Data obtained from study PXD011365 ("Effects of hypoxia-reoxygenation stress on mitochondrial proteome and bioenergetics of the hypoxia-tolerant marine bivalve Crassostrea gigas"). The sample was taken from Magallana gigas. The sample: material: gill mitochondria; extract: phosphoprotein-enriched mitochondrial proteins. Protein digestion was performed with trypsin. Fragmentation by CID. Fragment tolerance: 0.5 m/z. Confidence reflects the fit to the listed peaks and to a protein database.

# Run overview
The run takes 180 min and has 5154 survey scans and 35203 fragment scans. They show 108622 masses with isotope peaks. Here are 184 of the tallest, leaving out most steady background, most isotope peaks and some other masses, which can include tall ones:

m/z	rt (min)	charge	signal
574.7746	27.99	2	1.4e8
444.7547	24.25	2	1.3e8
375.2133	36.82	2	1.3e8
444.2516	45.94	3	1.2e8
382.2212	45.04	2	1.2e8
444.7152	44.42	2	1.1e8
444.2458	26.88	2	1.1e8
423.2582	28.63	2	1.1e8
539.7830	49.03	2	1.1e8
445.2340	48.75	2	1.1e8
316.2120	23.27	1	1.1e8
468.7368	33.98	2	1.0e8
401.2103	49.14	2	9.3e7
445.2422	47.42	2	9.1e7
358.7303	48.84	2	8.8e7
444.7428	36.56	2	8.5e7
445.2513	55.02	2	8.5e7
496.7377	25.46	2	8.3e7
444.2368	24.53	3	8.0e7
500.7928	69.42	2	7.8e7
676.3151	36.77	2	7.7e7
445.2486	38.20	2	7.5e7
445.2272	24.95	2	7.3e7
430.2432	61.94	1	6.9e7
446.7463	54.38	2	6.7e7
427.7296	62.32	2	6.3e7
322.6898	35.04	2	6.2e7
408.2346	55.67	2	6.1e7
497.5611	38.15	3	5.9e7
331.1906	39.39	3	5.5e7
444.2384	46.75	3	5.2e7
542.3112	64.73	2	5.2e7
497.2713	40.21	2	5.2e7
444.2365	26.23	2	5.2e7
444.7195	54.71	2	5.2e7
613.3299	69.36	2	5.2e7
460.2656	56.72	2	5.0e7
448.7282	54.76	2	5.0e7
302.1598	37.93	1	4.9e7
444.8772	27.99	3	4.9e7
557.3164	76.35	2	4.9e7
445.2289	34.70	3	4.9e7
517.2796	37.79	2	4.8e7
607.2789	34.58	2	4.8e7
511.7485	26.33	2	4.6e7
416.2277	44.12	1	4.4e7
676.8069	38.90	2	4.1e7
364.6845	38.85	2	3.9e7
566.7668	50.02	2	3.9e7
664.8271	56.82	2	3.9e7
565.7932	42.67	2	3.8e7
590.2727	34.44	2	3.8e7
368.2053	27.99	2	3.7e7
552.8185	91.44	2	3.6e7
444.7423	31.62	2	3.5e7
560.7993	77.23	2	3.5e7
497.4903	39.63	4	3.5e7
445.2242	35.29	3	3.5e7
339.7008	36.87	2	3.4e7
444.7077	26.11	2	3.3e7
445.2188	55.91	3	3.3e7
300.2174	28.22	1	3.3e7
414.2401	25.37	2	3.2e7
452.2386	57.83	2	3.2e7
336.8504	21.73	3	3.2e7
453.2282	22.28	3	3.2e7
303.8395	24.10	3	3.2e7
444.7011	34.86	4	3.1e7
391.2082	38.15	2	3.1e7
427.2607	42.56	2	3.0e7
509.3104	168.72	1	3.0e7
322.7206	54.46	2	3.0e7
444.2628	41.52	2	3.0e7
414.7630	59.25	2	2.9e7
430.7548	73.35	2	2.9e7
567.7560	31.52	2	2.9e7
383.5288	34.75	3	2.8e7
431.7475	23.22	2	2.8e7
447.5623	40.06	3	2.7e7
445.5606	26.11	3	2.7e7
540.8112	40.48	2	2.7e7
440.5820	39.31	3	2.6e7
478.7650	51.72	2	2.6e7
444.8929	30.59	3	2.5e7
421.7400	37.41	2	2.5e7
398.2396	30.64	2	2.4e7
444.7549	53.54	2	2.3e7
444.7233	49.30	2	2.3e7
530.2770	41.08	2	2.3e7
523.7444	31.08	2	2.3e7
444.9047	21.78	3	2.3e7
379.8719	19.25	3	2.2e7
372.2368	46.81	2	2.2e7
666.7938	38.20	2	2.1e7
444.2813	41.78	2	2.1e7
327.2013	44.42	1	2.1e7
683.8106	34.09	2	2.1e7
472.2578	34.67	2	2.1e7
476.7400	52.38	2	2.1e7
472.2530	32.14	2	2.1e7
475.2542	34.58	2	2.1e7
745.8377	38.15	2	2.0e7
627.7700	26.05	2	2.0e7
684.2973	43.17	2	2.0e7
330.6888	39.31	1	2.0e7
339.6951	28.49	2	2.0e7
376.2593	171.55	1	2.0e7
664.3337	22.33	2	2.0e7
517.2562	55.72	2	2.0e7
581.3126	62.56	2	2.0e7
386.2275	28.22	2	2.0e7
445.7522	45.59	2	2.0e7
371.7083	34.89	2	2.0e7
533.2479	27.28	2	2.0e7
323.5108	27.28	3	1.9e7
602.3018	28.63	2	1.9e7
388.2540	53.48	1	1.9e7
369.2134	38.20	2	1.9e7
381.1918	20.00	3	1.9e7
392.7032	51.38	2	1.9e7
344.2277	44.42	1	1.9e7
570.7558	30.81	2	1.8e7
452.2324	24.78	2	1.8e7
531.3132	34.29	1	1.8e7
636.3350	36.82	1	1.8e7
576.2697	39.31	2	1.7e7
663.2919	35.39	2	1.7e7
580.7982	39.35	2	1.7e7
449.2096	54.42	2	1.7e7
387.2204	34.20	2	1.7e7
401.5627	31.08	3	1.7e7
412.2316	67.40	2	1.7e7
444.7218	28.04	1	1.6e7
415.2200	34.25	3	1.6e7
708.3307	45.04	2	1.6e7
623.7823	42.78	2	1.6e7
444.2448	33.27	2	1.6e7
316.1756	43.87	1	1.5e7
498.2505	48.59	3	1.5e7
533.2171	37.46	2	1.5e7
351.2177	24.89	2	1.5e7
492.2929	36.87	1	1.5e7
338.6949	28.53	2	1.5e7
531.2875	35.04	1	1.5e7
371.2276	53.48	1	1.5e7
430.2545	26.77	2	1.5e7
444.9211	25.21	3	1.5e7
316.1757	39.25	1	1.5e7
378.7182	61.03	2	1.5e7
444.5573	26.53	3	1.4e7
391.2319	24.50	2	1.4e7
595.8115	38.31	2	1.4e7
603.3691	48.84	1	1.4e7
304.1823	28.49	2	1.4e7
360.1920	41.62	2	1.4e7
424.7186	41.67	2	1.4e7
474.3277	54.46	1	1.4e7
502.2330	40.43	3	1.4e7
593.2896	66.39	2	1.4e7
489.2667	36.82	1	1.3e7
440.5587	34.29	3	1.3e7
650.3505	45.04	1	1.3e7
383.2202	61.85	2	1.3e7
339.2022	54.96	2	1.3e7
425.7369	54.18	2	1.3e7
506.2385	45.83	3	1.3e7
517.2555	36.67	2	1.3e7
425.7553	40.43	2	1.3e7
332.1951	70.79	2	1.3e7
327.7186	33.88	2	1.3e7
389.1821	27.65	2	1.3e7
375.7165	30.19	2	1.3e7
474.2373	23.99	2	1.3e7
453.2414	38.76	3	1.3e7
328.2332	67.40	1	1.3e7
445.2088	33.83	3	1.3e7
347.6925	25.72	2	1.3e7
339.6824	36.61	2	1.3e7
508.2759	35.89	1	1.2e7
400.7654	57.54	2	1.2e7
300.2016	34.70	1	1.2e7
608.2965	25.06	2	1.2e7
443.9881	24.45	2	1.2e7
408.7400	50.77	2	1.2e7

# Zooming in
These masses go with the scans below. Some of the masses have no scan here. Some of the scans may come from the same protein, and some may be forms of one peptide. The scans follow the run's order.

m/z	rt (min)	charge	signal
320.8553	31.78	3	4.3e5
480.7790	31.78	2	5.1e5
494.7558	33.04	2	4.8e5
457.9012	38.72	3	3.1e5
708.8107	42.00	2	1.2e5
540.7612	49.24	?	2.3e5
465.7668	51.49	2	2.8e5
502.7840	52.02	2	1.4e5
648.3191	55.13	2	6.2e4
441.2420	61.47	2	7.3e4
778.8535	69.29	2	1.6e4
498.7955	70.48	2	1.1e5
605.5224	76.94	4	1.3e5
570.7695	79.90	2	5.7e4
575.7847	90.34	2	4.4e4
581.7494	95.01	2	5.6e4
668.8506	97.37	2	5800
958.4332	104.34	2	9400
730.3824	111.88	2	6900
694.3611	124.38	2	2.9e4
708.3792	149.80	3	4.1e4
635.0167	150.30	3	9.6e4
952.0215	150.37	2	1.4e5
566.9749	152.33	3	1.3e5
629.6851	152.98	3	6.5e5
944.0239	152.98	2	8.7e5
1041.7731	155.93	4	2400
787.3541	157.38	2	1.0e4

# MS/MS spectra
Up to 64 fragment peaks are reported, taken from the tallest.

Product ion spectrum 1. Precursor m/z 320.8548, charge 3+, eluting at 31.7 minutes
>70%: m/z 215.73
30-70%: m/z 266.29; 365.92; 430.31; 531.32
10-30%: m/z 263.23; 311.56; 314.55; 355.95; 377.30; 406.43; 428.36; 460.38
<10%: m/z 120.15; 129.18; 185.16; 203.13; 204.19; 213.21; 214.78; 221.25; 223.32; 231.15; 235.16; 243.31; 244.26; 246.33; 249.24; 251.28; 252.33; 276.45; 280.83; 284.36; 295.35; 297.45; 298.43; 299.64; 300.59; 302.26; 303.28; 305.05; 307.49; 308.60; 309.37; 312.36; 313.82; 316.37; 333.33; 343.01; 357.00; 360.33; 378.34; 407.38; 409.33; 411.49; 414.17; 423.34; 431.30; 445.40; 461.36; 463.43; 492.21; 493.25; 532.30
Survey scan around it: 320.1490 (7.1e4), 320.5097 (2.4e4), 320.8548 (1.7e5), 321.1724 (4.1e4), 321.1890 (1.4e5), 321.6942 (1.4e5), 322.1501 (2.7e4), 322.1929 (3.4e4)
Identified fragments: y3 at 333.33; y4 at 430.31; y4^2 at 215.73; b4 at 460.38; b4^2 at 231.15; b5 at 531.32; b5^2 at 266.29; y1-H2O at 129.18; imm. F at 120.15; y4 13C at 431.30; b4 13C at 461.36; b5 13C at 532.30
Suggested sequence: KLAFAPGEK
Match confidence: almost certain, 98%
From: Saccharopine dehydrogenase (NAD(+), L-glutamate-forming) (A0A8W8LL21, Magallana gigas)

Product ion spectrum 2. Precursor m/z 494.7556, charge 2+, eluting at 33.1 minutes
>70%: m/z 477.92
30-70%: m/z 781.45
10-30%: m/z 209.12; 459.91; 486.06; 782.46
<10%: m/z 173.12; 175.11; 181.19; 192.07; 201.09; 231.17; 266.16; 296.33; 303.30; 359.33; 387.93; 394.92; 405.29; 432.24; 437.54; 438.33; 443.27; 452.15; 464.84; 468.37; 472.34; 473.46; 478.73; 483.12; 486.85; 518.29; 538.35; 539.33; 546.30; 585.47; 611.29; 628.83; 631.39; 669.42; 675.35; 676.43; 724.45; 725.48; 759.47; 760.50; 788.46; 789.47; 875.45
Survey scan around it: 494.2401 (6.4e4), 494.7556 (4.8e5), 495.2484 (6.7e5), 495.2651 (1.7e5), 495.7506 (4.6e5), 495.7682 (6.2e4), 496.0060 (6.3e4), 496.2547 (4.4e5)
Identified fragments: y2 at 303.30; y4 at 546.30; y5 at 675.35; y6 at 788.46; y6^2 at 394.92; y7 at 875.45; y7^2 at 438.33; b4 at 443.27; prec-H2O^2 at 486.06; y5 13C at 676.43; y6 13C at 789.47
Suggested sequence: ISLENEQR
Match confidence: almost certain, 99%
From: ubiquitinyl hydrolase 1 (A0A8W8JHW4, Magallana gigas)

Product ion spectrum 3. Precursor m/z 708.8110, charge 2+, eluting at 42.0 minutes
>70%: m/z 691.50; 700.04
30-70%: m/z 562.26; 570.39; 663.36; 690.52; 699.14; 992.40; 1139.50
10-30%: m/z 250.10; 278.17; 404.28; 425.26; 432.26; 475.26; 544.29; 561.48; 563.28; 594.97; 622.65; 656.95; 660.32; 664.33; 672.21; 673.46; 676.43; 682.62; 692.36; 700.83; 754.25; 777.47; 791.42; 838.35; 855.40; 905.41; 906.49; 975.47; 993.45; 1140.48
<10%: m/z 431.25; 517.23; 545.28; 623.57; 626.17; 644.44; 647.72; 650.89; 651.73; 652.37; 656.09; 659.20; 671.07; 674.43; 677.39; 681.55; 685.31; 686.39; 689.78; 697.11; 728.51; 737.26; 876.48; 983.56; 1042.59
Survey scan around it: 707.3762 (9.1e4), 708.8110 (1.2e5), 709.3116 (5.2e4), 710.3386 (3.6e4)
Identified fragments: y3 at 404.28; y4 at 475.26; y5 at 562.26; y6 at 663.36; y7 at 791.42; y8 at 905.41; y9 at 992.40; y10 at 1139.50; y10^2 at 570.39; y11^2 at 651.73; b2 at 278.17; b3 at 425.26; b5 at 626.17; b6 at 754.25; b7 at 855.40; y5-H2O at 544.29; y9-NH3 at 975.47; b6-NH3 at 737.26; b7-NH3 at 838.35; a2 at 250.10; prec-H2O^2 at 700.04; y5 13C at 563.28; y6 13C at 664.33; y8 13C at 906.49; y9 13C at 993.45; y10 13C at 1140.48
Suggested sequence: NYFSNQTSANDR
Match confidence: almost certain, 99%
From: Kyphoscoliosis peptidase (CGI_10015149, K1Q9Z3, Magallana gigas)

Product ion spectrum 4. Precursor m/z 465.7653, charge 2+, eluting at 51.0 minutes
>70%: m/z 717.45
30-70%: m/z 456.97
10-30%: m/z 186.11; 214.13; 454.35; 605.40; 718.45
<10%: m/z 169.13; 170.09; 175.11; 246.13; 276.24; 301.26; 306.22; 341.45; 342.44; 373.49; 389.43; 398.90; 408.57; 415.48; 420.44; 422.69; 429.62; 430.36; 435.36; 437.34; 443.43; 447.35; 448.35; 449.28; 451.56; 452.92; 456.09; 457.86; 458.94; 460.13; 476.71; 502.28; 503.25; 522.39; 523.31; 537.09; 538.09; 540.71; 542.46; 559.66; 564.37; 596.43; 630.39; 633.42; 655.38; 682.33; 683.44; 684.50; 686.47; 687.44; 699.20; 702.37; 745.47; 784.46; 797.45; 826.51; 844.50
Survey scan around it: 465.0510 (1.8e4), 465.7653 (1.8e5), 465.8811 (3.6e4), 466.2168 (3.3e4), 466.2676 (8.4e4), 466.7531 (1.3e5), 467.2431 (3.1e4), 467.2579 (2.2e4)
Identified fragments: y2 at 276.24; y4 at 502.28; y5 at 630.39; y6 at 717.45; b2 at 214.13; b5 at 542.46; b6 at 655.38; b7 at 784.46; a2 at 186.11; prec-H2O^2 at 456.97; y6 13C at 718.45
Suggested sequence: NVSQLLEK
Match confidence: almost certain, 99%
From: ubiquitinyl hydrolase 1 (A0A8W8JHW4, Magallana gigas)

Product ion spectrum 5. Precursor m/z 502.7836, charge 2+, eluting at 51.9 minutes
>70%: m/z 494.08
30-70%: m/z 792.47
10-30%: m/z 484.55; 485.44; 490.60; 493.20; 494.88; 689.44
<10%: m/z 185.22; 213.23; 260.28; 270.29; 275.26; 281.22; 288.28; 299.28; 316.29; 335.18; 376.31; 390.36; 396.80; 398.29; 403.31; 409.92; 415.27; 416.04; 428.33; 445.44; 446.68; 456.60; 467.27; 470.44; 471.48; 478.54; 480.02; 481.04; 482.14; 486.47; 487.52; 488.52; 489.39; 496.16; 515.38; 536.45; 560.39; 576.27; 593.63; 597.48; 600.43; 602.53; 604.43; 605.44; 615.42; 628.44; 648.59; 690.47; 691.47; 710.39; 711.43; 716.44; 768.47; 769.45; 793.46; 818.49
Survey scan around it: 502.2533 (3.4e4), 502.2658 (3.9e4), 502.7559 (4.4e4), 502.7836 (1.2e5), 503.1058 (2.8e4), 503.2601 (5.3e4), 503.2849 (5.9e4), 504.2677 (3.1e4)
Identified fragments: y5 at 576.27; y7 at 792.47; b2 at 213.23; a2 at 185.22; prec-H2O^2 at 494.08; y7 13C at 793.46
Suggested sequence: LVTDQLTSK
Match confidence: highly likely, 85%
Could also be: another sequence or form (less likely, 15%)
From: IST1 homolog (CGI_10028370, K1QK98, Magallana gigas)

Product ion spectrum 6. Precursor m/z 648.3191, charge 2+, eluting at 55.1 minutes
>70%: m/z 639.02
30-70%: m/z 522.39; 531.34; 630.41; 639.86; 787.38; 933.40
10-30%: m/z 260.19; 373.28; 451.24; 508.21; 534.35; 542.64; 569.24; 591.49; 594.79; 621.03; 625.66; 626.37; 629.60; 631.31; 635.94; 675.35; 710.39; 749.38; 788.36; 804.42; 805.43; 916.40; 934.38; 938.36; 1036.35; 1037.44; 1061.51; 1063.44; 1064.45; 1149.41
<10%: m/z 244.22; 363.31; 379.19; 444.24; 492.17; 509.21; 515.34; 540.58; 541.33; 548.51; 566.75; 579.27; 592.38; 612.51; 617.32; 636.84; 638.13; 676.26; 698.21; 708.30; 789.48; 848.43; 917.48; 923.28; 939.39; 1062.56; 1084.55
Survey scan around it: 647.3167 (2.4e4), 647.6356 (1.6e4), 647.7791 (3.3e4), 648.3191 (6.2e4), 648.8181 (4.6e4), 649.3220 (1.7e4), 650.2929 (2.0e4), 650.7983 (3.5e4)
Identified fragments: y2 at 260.19; y3 at 373.28; y4 at 444.24; y5 at 515.34; y6 at 675.35; y7 at 804.42; y8 at 933.40; y9 at 1061.51; y9^2 at 531.34; y10^2 at 566.75; b3 at 363.31; b4 at 492.17; b5 at 621.03; b8 at 923.28; b9 at 1036.35; b10 at 1149.41; y7-NH3 at 787.38; y8-NH3 at 916.40; y9-H2O^2 at 522.39; prec-H2O^2 at 639.02; y6 13C at 676.26; y7-NH3 13C at 788.36; y7 13C at 805.43; y8-NH3 13C at 917.48; y8 13C at 934.38; b9 13C at 1037.44; y9 13C at 1062.56
Suggested sequence: YAQEEC[Carbamidomethyl]AAILK
Match confidence: almost certain, 99%
From: Formimidoyltransferase-cyclodeaminase (A0A8W8MBV9, Magallana gigas)

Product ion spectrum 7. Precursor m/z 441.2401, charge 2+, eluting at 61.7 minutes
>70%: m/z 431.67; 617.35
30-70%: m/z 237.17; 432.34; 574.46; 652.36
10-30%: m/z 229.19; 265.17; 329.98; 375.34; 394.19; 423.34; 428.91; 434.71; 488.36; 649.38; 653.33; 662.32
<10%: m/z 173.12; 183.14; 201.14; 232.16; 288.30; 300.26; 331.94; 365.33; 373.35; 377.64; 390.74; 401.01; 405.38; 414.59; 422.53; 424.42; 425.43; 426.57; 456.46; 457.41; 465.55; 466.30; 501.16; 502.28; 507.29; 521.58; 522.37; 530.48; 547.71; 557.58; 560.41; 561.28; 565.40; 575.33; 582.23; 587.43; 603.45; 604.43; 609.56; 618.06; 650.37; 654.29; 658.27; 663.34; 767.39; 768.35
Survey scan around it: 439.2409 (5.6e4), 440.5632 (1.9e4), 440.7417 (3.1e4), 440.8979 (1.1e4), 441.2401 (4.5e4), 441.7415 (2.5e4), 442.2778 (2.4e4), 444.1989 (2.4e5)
Identified fragments: y2 at 288.30; y3 at 375.34; y4 at 488.36; y5 at 617.35; b2 at 265.17; b3 at 394.19; b4 at 507.29; a2 at 237.17; prec-H2O^2 at 432.34
Suggested sequence: TYEISLR
Match confidence: almost certain, 98%
From: DNA damage-binding protein 1 (CGI_10005537, K1RKZ5, Magallana gigas)

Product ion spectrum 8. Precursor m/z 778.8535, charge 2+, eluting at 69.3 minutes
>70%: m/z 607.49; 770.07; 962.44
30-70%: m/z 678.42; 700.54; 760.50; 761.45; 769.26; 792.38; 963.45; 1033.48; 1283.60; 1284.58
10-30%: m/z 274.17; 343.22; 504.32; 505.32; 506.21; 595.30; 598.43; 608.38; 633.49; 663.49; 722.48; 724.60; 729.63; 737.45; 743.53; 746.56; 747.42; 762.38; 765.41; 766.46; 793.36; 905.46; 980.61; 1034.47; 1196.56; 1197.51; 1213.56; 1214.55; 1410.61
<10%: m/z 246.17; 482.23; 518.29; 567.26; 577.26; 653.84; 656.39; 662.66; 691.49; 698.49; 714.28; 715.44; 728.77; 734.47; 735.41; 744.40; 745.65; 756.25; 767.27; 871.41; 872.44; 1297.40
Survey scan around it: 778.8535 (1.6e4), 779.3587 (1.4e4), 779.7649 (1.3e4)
Identified fragments: y4 at 518.29; y5 at 678.42; y6 at 792.38; y7 at 905.46; y8 at 962.44; y9 at 1033.48; y10 at 1196.56; y11 at 1283.60; y12^2 at 722.48; b2 at 274.17; b5 at 595.30; b7 at 765.41; b11 at 1297.40; b12 at 1410.61; y11-H2O^2 at 633.49; b3-H2O at 343.22; b5-H2O at 577.26; b7-H2O at 747.42; a2 at 246.17; a5 at 567.26; prec-H2O^2 at 770.07; y6 13C at 793.36; y8 13C at 963.45; y9 13C at 1034.47; y10 13C at 1197.51; y11 13C at 1284.58
Suggested sequence: LC[Carbamidomethyl]SYAGLNC[Carbamidomethyl]EEIK
Match confidence: highly likely, 90%
From: Kyphoscoliosis peptidase (CGI_10015149, K1Q9Z3, Magallana gigas)

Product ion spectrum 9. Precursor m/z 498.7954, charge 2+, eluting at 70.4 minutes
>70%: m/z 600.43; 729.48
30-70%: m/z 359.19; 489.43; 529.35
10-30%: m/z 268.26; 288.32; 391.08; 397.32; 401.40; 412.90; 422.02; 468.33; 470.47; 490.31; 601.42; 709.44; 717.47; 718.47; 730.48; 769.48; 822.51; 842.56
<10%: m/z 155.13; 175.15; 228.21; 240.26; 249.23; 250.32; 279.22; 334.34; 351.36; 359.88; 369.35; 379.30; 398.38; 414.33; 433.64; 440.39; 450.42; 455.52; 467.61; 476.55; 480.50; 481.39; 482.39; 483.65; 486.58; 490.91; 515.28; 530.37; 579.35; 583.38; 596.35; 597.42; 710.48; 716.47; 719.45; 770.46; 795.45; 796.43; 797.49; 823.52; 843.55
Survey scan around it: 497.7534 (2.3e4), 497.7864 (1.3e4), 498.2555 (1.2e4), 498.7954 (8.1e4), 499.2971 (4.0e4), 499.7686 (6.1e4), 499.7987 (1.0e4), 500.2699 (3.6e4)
Identified fragments: y1 at 175.15; y2 at 288.32; y3 at 401.40; y4 at 529.35; y5 at 600.43; y6 at 729.48; y7 at 842.56; y7^2 at 422.02; y8^2 at 470.47; b2 at 155.13; b3 at 268.26; b4 at 397.32; b5 at 468.33; b6 at 596.35; b7 at 709.44; b8 at 822.51; y5-NH3 at 583.38; b4-H2O at 379.30; b6-NH3 at 579.35; a3 at 240.26; prec-H2O^2 at 489.43; b4 13C at 398.38; y4 13C at 530.37; b6 13C at 597.42; y5 13C at 601.42; b7 13C at 710.48; y6 13C at 730.48; b8 13C at 823.52; y7 13C at 843.55
Suggested sequence: GPIEAQLLR
Match confidence: almost certain, 99%
From: Kyphoscoliosis peptidase (CGI_10015149, K1Q9Z3, Magallana gigas)

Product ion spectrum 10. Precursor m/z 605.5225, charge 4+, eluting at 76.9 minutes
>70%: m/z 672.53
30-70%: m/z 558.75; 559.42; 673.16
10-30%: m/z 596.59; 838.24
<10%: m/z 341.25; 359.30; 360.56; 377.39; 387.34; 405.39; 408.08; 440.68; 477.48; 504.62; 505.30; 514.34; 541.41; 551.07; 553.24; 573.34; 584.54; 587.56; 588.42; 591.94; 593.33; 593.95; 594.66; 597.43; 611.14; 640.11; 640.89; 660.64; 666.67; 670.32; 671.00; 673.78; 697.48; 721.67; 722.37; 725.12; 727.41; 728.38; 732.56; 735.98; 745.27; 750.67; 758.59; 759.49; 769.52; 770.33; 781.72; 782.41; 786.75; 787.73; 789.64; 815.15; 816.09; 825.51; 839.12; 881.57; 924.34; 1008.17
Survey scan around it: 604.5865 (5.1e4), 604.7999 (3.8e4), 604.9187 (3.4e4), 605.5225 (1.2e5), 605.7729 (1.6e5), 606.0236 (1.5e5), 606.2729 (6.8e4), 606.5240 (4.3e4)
Identified fragments: no ion series assigned
Suggested sequence: unassigned

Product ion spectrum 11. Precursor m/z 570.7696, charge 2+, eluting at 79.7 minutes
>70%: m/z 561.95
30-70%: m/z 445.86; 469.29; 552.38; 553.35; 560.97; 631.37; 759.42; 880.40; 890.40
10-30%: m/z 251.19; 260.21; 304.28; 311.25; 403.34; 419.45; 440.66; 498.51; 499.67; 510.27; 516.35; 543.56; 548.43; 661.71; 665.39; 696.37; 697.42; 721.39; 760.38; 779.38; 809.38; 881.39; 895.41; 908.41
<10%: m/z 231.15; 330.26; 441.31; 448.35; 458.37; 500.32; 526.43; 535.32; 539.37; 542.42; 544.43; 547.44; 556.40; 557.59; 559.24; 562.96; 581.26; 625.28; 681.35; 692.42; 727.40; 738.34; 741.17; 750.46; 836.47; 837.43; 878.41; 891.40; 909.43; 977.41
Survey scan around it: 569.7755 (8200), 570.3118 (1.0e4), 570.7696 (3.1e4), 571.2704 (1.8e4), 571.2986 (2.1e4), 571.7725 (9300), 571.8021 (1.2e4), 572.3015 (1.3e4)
Identified fragments: y2 at 304.28; y3 at 403.34; y4 at 516.35; y5 at 631.37; y6 at 759.42; y7 at 890.40; y7^2 at 445.86; y8 at 977.41; b2 at 251.19; b4 at 510.27; b5 at 625.28; b6 at 738.34; b7 at 837.43; b6-NH3 at 721.39; a7 at 809.38; prec-H2O^2 at 561.95; y6 13C at 760.38; y7 13C at 891.40
Suggested sequence: YSMQDIVER
Match confidence: almost certain, 99%
From: CABIT domain-containing protein (A0A8W8IG18, Magallana gigas)

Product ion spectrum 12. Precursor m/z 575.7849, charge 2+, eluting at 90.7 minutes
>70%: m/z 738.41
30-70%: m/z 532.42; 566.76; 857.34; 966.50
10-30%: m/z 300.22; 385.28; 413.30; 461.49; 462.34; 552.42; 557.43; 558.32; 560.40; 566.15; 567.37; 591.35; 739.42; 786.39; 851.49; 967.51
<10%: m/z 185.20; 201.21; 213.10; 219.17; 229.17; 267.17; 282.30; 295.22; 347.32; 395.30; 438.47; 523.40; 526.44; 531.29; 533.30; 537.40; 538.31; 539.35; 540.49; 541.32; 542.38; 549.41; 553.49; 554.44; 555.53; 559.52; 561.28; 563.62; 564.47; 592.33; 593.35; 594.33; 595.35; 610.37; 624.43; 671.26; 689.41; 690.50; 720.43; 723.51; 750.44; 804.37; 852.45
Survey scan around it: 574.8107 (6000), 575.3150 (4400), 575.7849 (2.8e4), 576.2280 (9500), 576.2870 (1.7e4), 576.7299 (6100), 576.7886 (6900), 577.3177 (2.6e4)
Identified fragments: y3 at 347.32; y4 at 462.34; y5 at 591.35; y6 at 738.41; y7 at 851.49; y8 at 966.50; y9^2 at 532.42; b2 at 185.20; b3 at 300.22; b4 at 413.30; b5 at 560.40; b6 at 689.41; b7 at 804.37; y6-H2O at 720.43; b3-H2O at 282.30; b4-H2O at 395.30; b5-H2O at 542.38; b7-H2O at 786.39; a4 at 385.28; prec-H2O^2 at 566.76; b5 13C at 561.28; y5 13C at 592.33; y6 13C at 739.42; y7 13C at 852.45; y8 13C at 967.51
Suggested sequence: SPDLFEDSLK
Match confidence: almost certain, 99%
From: Saccharopine dehydrogenase (NAD(+), L-glutamate-forming) (A0A8W8LL21, Magallana gigas)

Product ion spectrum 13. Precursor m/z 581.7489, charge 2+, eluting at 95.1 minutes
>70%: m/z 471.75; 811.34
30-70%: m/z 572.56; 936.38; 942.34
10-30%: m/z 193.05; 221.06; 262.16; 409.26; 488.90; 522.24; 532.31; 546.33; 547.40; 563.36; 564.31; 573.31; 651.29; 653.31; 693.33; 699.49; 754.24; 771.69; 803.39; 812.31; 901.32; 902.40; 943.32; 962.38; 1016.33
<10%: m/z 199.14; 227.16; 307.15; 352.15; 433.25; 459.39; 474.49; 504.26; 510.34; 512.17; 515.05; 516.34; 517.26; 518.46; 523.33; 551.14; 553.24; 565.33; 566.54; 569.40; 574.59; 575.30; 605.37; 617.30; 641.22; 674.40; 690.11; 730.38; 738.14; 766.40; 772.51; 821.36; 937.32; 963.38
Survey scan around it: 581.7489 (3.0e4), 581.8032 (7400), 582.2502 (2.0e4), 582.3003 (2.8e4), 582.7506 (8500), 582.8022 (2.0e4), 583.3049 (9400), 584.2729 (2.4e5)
Identified fragments: y2 at 262.16; y3 at 409.26; y4 at 522.24; y5 at 651.29; y6 at 811.34; y7 at 942.34; y7^2 at 471.75; y8^2 at 553.24; b2 at 221.06; b3 at 352.15; b4 at 512.17; b5 at 641.22; b6 at 754.24; b7 at 901.32; b8 at 1016.33; y4-H2O at 504.26; a2 at 193.05; prec-H2O^2 at 572.56; y4 13C at 523.33; y6 13C at 812.31; y7 13C at 943.32
Suggested sequence: GYMC[Carbamidomethyl]ELFDK
Match confidence: almost certain, 99%
From: Saccharopine dehydrogenase (NAD(+), L-glutamate-forming) (A0A8W8LL21, Magallana gigas)

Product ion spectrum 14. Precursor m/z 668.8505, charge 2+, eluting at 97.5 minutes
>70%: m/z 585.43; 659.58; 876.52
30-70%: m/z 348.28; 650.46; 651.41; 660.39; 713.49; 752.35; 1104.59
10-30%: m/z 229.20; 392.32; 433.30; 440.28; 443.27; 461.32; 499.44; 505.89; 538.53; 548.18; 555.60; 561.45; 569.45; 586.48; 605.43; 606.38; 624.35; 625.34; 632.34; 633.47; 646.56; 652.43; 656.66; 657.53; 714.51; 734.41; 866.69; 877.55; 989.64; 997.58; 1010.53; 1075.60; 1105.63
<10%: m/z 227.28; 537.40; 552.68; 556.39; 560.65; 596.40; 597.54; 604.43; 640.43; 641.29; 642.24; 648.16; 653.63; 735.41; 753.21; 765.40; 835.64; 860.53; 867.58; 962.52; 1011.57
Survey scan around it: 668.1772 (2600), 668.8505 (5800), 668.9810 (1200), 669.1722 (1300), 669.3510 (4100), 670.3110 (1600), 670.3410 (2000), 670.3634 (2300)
Identified fragments: y5 at 585.43; y6 at 713.49; y7 at 876.52; y8 at 989.64; y9 at 1104.59; b3 at 348.28; b4 at 461.32; b5 at 624.35; b6 at 752.35; b8 at 962.52; b9 at 1075.60; b4-H2O at 443.27; b5-H2O at 606.38; b6-H2O at 734.41; a4 at 433.30; prec-H2O^2 at 659.58; y5 13C at 586.48; b5 13C at 625.34; y6 13C at 714.51; b6-H2O 13C at 735.41; b6 13C at 753.21; y7 13C at 877.55; y9 13C at 1105.63
Suggested sequence: TMDIYQPILSR
Match confidence: almost certain, 99%
From: Saccharopine dehydrogenase (NAD(+), L-glutamate-forming) (A0A8W8LL21, Magallana gigas)

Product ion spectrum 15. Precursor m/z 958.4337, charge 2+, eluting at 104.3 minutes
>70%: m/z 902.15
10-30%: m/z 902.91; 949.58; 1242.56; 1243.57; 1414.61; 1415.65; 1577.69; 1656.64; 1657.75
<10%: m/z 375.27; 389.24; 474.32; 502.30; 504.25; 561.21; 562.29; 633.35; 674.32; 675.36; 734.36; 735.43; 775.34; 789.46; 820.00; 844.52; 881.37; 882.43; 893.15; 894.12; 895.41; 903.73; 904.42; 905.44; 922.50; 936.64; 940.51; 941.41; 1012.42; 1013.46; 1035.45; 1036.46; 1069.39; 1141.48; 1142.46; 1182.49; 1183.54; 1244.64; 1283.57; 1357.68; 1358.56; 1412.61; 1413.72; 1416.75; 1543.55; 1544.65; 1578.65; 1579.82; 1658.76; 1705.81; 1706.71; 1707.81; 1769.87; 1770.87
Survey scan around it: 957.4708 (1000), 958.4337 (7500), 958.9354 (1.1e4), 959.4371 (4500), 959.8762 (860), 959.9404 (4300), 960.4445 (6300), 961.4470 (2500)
Identified fragments: y3 at 375.27; y4 at 504.25; y5 at 633.35; y6 at 734.36; y7 at 881.37; y8 at 1012.42; y9 at 1141.48; y10 at 1242.56; y11 at 1357.68; y12 at 1414.61; y13 at 1577.69; y13^2 at 789.46; y15 at 1705.81; y16^2 at 902.15; b5 at 502.30; b7 at 674.32; b8 at 775.34; b9 at 904.42; b10 at 1035.45; b11 at 1182.49; b12 at 1283.57; b13 at 1412.61; b15 at 1656.64; b16 at 1769.87; a5 at 474.32; prec-H2O^2 at 949.58; b7 13C at 675.36; y6 13C at 735.43; y7 13C at 882.43; b9 13C at 905.44; y8 13C at 1013.46; y9 13C at 1142.46; b11 13C at 1183.54; y10 13C at 1243.57; y11 13C at 1358.56; b13 13C at 1413.72; y12 13C at 1415.65; y13 13C at 1578.65; b15 13C at 1657.75; y15 13C at 1706.71; b16 13C at 1770.87
Suggested sequence: IPGAYGDTEMFTEEDIK
Match confidence: almost certain, 99%
From: Uncharacterized protein (A0A8W8KNR0, Magallana gigas)

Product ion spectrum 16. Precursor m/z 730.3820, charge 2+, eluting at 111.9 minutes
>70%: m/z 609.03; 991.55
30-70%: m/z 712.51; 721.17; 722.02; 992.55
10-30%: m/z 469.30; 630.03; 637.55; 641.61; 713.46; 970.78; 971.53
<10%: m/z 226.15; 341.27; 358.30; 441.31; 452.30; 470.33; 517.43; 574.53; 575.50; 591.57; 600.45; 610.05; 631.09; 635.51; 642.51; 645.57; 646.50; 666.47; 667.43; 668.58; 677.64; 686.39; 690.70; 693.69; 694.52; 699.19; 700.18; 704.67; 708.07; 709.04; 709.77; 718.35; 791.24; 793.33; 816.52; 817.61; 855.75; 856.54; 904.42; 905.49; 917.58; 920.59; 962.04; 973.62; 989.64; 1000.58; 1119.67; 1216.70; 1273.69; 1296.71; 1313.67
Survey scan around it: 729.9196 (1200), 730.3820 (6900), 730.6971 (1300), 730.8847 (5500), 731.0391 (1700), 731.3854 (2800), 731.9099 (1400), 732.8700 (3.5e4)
Identified fragments: y5 at 517.43; y6 at 646.50; y9 at 991.55; y10 at 1119.67; y11 at 1216.70; y11^2 at 609.03; y12 at 1273.69; y12^2 at 637.55; b3 at 341.27; b4 at 469.30; b6 at 667.43; b12 at 1313.67; y9-H2O at 973.62; b2-H2O at 226.15; b4-NH3 at 452.30; b12-NH3 at 1296.71; a4 at 441.31; prec-H2O^2 at 721.17; b4 13C at 470.33; y9 13C at 992.55
Suggested sequence: WGPQPTFESLGIK
Match confidence: almost certain, 99%
From: Kyphoscoliosis peptidase (CGI_10015149, K1Q9Z3, Magallana gigas)

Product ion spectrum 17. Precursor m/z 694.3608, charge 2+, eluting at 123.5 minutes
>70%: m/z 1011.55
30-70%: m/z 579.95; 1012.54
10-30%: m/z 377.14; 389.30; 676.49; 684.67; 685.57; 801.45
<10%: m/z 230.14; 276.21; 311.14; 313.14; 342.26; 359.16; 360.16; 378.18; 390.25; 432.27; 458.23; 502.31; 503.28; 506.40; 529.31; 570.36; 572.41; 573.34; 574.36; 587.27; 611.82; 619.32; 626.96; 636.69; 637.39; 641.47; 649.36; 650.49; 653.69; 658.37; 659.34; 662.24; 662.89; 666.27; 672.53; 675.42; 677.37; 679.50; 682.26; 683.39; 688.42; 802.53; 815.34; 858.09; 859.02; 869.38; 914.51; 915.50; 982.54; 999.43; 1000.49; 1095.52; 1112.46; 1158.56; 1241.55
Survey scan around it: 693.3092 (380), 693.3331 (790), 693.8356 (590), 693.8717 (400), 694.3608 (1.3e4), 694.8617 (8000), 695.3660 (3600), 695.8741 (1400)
Identified fragments: y2 at 276.21; y3 at 389.30; y4 at 502.31; y5 at 573.34; y6 at 688.42; y7 at 801.45; y8 at 914.51; y9 at 1011.55; y9^2 at 506.40; y10 at 1158.56; y10^2 at 579.95; y11^2 at 636.69; b2 at 230.14; b3 at 377.14; b5 at 587.27; b7 at 815.34; b9 at 999.43; b10 at 1112.46; b11 at 1241.55; b3-H2O at 359.16; b5-NH3 at 570.36; b6-H2O at 682.26; b8-NH3 at 869.38; b9-NH3 at 982.54; b10-NH3 at 1095.52; prec-H2O^2 at 685.57; b3 13C at 378.18; y3 13C at 390.25; y5 13C at 574.36; y7 13C at 802.53; y8 13C at 915.50; b9 13C at 1000.49; y9 13C at 1012.54
Suggested sequence: DNM[Oxidation]PLLDAIIEK
Match confidence: almost certain, 99%
From: Saccharopine dehydrogenase (NAD(+), L-glutamate-forming) (A0A8W8LL21, Magallana gigas)

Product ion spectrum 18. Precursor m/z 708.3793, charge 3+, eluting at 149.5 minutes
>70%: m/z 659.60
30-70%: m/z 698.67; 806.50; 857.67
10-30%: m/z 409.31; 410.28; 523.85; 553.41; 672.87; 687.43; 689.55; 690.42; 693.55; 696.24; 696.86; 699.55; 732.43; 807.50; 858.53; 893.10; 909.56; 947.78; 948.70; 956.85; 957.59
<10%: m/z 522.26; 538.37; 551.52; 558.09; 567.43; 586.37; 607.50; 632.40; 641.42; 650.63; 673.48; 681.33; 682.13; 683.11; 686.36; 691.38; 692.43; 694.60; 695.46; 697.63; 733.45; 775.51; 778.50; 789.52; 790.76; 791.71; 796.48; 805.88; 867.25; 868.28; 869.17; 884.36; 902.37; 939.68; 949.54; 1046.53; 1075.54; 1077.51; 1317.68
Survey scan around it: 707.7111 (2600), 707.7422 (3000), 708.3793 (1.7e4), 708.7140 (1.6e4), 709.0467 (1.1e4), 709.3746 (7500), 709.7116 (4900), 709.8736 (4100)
Identified fragments: y3 at 409.31; y4 at 522.26; y6 at 732.43; y9 at 1046.53; y9^2 at 523.85; y10^2 at 567.43; y12 at 1317.68; y12^2 at 659.60; y15^2 at 857.67; y16^2 at 893.10; y17^2 at 956.85; b6 at 693.55; b7 at 806.50; b10 at 1077.51; b13^2 at 696.24; b7-NH3 at 789.52; b12-H2O^2 at 607.50; b13-H2O^2 at 687.43; a7 at 778.50; b6 13C at 694.60; y6 13C at 733.45; b7 13C at 807.50
Suggested sequence: PIQAPWLPSSPGC[Carbamidomethyl]PLLPHR
Match confidence: almost certain, 99%
From: Saccharopine dehydrogenase (NAD(+), L-glutamate-forming) (A0A8W8LL21, Magallana gigas)

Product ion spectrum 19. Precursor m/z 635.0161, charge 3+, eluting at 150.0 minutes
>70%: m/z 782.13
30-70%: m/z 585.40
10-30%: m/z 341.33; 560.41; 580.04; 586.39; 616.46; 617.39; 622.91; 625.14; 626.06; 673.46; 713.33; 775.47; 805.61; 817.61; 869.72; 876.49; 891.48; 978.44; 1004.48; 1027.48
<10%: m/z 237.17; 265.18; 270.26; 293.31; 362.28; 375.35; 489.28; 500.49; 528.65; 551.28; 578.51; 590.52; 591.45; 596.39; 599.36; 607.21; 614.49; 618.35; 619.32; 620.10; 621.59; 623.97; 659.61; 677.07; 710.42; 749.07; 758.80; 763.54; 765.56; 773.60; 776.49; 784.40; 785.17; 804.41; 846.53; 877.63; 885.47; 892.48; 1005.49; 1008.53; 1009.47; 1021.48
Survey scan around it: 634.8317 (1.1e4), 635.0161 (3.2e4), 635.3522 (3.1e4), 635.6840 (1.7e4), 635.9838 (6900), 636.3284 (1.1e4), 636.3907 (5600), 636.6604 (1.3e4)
Relative to scan 14, this peptide measures about 566.34 Da heavier. Recurring here: scan 14's y5, y6 and y7. Shifted by that mass: that scan's b4 to 1027.48 (b10 here).
Identified fragments: y3 at 375.35; y5 at 585.40; y5^2 at 293.31; y6 at 713.33; y7 at 876.49; y11^2 at 677.07; y13^2 at 782.13; y14^2 at 817.61; b3 at 270.26; b4 at 341.33; b6 at 551.28; b10 at 1027.48; y10-H2O^2 at 617.39; y5 13C at 586.39; y7 13C at 877.63
Suggested sequence: GVLAPLTM[Oxidation]DIYQPILSR
Match confidence: almost certain, 99%
From: Saccharopine dehydrogenase (NAD(+), L-glutamate-forming) (A0A8W8LL21, Magallana gigas)

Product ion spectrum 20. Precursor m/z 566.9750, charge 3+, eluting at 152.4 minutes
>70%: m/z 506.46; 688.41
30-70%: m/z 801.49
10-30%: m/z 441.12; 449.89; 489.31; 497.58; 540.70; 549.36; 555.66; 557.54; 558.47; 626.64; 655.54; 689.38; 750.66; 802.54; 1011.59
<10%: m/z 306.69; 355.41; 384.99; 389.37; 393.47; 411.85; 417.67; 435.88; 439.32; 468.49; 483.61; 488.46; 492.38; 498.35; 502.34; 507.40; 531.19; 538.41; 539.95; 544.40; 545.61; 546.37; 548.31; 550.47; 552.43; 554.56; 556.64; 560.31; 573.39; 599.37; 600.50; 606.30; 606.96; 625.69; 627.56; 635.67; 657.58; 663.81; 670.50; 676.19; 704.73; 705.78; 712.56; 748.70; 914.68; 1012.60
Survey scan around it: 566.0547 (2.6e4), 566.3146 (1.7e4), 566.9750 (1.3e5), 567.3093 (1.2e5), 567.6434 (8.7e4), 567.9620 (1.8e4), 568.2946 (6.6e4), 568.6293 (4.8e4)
Compared with scan 17, the neutral mass is about 311.20 Da heavier. Shared peaks include that scan's y3, y4, y5, y7 and y8.
Identified fragments: y3 at 389.37; y4 at 502.34; y5 at 573.39; y7 at 801.49; y8 at 914.68; y13^2 at 750.66; b8^2 at 449.89; b11^2 at 599.37; b13^2 at 712.56; y9-H2O^2 or b9-H2O^2 at 497.58; b9^2 or y9^2 at 506.46; y6 or b6 at 688.41; b9 or y9 at 1011.59; y7 13C at 802.54
Suggested sequence: AQKDNMPLLDAIIEK
Match confidence: almost certain, 99%
From: Saccharopine dehydrogenase (NAD(+), L-glutamate-forming) (A0A8W8LL21, Magallana gigas)

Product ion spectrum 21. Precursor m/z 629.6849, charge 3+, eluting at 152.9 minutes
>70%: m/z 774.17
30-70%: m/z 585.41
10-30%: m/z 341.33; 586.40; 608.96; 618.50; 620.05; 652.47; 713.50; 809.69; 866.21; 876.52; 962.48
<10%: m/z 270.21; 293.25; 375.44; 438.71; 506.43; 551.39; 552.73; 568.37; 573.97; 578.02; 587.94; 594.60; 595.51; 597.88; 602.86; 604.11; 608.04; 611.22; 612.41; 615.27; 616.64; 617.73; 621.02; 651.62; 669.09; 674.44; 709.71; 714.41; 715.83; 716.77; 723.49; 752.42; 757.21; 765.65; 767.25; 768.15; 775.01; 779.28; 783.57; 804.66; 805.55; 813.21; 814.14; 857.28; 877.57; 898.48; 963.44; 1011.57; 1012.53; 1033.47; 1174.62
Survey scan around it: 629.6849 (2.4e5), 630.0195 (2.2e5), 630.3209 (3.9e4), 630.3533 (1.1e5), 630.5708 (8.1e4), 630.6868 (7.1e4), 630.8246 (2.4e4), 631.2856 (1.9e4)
Relative to scan 19, the neutral mass is about 15.99 Da lighter. Recurring here: that scan's b3, b4, b6, y3, y5, y5^2, y6 and y7. Moved by the same mass, divided by the ion's charge: that scan's b10 to 1011.57, y11^2 to 669.09, y13^2 to 774.17, y14^2 to 809.69.
Identified fragments: y3 at 375.44; y5 at 585.41; y5^2 at 293.25; y6 at 713.50; y7 at 876.52; y10^2 at 618.50; y11^2 at 669.09; y13^2 at 774.17; y14^2 at 809.69; y15^2 at 866.21; b3 at 270.21; b4 at 341.33; b6 at 551.39; b7 at 652.47; b8 at 783.57; b9 at 898.48; b10 at 1011.57; b10^2 at 506.43; b11 at 1174.62; b11^2 at 587.94; y5-NH3 at 568.37; y5 13C at 586.40; y6 13C at 714.41; y7 13C at 877.57; b10 13C at 1012.53
Suggested sequence: GVLAPLTMDIYQPILSR
Match confidence: almost certain, 99%
From: Saccharopine dehydrogenase (NAD(+), L-glutamate-forming) (A0A8W8LL21, Magallana gigas)

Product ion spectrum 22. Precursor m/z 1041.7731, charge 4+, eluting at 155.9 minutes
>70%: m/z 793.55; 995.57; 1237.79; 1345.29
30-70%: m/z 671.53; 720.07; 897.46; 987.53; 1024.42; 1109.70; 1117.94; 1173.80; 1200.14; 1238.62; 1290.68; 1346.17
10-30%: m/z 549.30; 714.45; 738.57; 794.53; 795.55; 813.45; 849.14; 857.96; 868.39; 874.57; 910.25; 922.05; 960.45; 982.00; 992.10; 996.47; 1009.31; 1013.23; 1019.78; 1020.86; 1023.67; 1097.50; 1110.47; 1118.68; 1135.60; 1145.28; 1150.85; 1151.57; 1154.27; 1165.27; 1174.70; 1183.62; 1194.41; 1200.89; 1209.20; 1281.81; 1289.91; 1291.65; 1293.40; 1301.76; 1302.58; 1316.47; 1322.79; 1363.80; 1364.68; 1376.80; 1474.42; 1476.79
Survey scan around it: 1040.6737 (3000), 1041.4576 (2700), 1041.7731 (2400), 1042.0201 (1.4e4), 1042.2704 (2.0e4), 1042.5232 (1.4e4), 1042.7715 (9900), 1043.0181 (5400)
Identified fragments: y11^2 at 671.53; y12^2 at 720.07; y13^2 at 793.55; y14^2 at 857.96; y15^2 at 922.05; y16^2 at 995.57; y18^2 at 1109.70; y19^2 at 1173.80; y20^2 at 1209.20; y21^2 at 1237.79; y22^2 at 1301.76; y22^3 at 868.39; y23^2 at 1345.29; y23^3 at 897.46; y26^3 at 987.53; y30^3 at 1117.94; b7 at 714.45; b8 at 813.45; b9 at 960.45; b11 at 1118.68; b14 at 1376.80; b19^2 at 910.25; b26^2 at 1363.80; b6-H2O at 549.30; b8-H2O at 795.55; y32^3 or y20-H2O^2 at 1200.14
Suggested sequence: SIGPLVFVFTGSGNVSQGAQEVFQEFPHEYIEPESLPK
Match confidence: almost certain, 99%
From: Saccharopine dehydrogenase (NAD(+), L-glutamate-forming) (A0A8W8LL21, Magallana gigas)

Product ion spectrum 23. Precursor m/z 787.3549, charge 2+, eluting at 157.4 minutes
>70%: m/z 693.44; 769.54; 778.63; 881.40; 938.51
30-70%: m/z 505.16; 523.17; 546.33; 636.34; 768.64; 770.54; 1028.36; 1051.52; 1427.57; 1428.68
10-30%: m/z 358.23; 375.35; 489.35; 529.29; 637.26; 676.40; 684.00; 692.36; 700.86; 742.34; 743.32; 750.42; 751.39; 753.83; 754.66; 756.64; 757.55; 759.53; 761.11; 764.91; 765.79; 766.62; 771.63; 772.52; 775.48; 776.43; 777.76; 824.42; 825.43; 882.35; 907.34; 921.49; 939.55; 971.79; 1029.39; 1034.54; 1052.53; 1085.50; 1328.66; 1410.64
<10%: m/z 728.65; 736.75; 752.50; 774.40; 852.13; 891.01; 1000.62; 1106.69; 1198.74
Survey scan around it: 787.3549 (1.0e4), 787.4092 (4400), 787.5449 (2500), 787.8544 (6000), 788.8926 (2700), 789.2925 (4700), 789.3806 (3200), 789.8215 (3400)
Identified fragments: y3 at 375.35; y4 at 489.35; y5 at 546.33; y6 at 693.44; y7 at 824.42; y8 at 938.51; y9 at 1051.52; y10 at 1198.74; y12^2 at 700.86; b4 at 523.17; b5 at 636.34; b6 at 750.42; b7 at 881.40; b8 at 1028.36; b9 at 1085.50; b11 at 1328.66; b12 at 1427.57; y5-NH3 at 529.29; y6-NH3 at 676.40; y8-NH3 at 921.49; y9-NH3 at 1034.54; b4-H2O at 505.16; b12-NH3 at 1410.64; y3-NH3 or b3-H2O at 358.23; prec-H2O^2 at 778.63; b5 13C at 637.26; y7 13C at 825.43; b7 13C at 882.35; y8 13C at 939.55; b8 13C at 1029.39; y9 13C at 1052.53; b12 13C at 1428.68
Suggested sequence: [Acetyl]-MDSFLNMFGNEVK
Match confidence: almost certain, 99%
From: Transmembrane BAX inhibitor motif-containing protein 4 (A0A8W8LM38, Magallana gigas)

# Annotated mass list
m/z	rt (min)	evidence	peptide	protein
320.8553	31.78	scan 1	KLAFAPGEK	Saccharopine dehydrogenase (NAD(+), L-glutamate-forming) (A0A8W8LL21)
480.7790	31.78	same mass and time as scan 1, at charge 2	KLAFAPGEK	Saccharopine dehydrogenase (NAD(+), L-glutamate-forming) (A0A8W8LL21)
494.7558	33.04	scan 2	ISLENEQR	ubiquitinyl hydrolase 1 (A0A8W8JHW4)
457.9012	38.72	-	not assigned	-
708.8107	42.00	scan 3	NYFSNQTSANDR	Kyphoscoliosis peptidase (K1Q9Z3)
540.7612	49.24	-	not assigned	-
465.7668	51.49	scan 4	NVSQLLEK	ubiquitinyl hydrolase 1 (A0A8W8JHW4)
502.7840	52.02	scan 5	LVTDQLTSK	IST1 homolog (K1QK98)
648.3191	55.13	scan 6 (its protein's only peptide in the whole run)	YAQEEC[Carbamidomethyl]AAILK	Formimidoyltransferase-cyclodeaminase (A0A8W8MBV9) (rests on one peptide)
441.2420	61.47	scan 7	TYEISLR	DNA damage-binding protein 1 (K1RKZ5)
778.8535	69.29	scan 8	LC[Carbamidomethyl]SYAGLNC[Carbamidomethyl]EEIK	Kyphoscoliosis peptidase (K1Q9Z3)
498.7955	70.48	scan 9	GPIEAQLLR	Kyphoscoliosis peptidase (K1Q9Z3)
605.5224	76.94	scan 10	not assigned	-
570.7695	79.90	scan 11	YSMQDIVER	CABIT domain-containing protein (A0A8W8IG18)
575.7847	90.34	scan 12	SPDLFEDSLK	Saccharopine dehydrogenase (NAD(+), L-glutamate-forming) (A0A8W8LL21)
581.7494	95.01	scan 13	GYMC[Carbamidomethyl]ELFDK	Saccharopine dehydrogenase (NAD(+), L-glutamate-forming) (A0A8W8LL21)
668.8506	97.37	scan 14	TMDIYQPILSR	Saccharopine dehydrogenase (NAD(+), L-glutamate-forming) (A0A8W8LL21)
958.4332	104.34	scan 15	IPGAYGDTEMFTEEDIK	Uncharacterized protein (A0A8W8KNR0)
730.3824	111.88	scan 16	WGPQPTFESLGIK	Kyphoscoliosis peptidase (K1Q9Z3)
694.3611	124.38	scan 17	DNM[Oxidation]PLLDAIIEK	Saccharopine dehydrogenase (NAD(+), L-glutamate-forming) (A0A8W8LL21)
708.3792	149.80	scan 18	PIQAPWLPSSPGC[Carbamidomethyl]PLLPHR	Saccharopine dehydrogenase (NAD(+), L-glutamate-forming) (A0A8W8LL21)
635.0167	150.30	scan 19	GVLAPLTM[Oxidation]DIYQPILSR	Saccharopine dehydrogenase (NAD(+), L-glutamate-forming) (A0A8W8LL21)
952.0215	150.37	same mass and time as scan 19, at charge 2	GVLAPLTM[Oxidation]DIYQPILSR	Saccharopine dehydrogenase (NAD(+), L-glutamate-forming) (A0A8W8LL21)
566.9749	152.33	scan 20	AQKDNMPLLDAIIEK	Saccharopine dehydrogenase (NAD(+), L-glutamate-forming) (A0A8W8LL21)
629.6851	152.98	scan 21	GVLAPLTMDIYQPILSR	Saccharopine dehydrogenase (NAD(+), L-glutamate-forming) (A0A8W8LL21)
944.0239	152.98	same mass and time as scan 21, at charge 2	GVLAPLTMDIYQPILSR	Saccharopine dehydrogenase (NAD(+), L-glutamate-forming) (A0A8W8LL21)
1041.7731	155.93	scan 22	SIGPLVFVFTGSGNVSQGAQEVFQEFPHEYIEPESLPK	Saccharopine dehydrogenase (NAD(+), L-glutamate-forming) (A0A8W8LL21)
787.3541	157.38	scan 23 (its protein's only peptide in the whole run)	[Acetyl]-MDSFLNMFGNEVK	Transmembrane BAX inhibitor motif-containing protein 4 (A0A8W8LM38) (rests on one peptide)

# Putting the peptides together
- Scans 1, 12, 13, 14, 17, 18, 19, 20, 21 and 22: 9 peptides of Saccharopine dehydrogenase (NAD(+), L-glutamate-forming) (A0A8W8LL21, Magallana gigas). These scans cover residues 161-175, 259-296, 377-395, 810-828, 873-881 and 942-958 of its 973 residues.
- Scans 2 and 4: 2 peptides of ubiquitinyl hydrolase 1 (A0A8W8JHW4, Magallana gigas). These scans cover residues 82-89 and 185-192 of its 521 residues.
- Scans 3, 8, 9 and 16: 4 peptides of Kyphoscoliosis peptidase (CGI_10015149, K1Q9Z3, Magallana gigas). These scans cover residues 71-82, 181-189, 488-500 and 922-934 of its 1058 residues.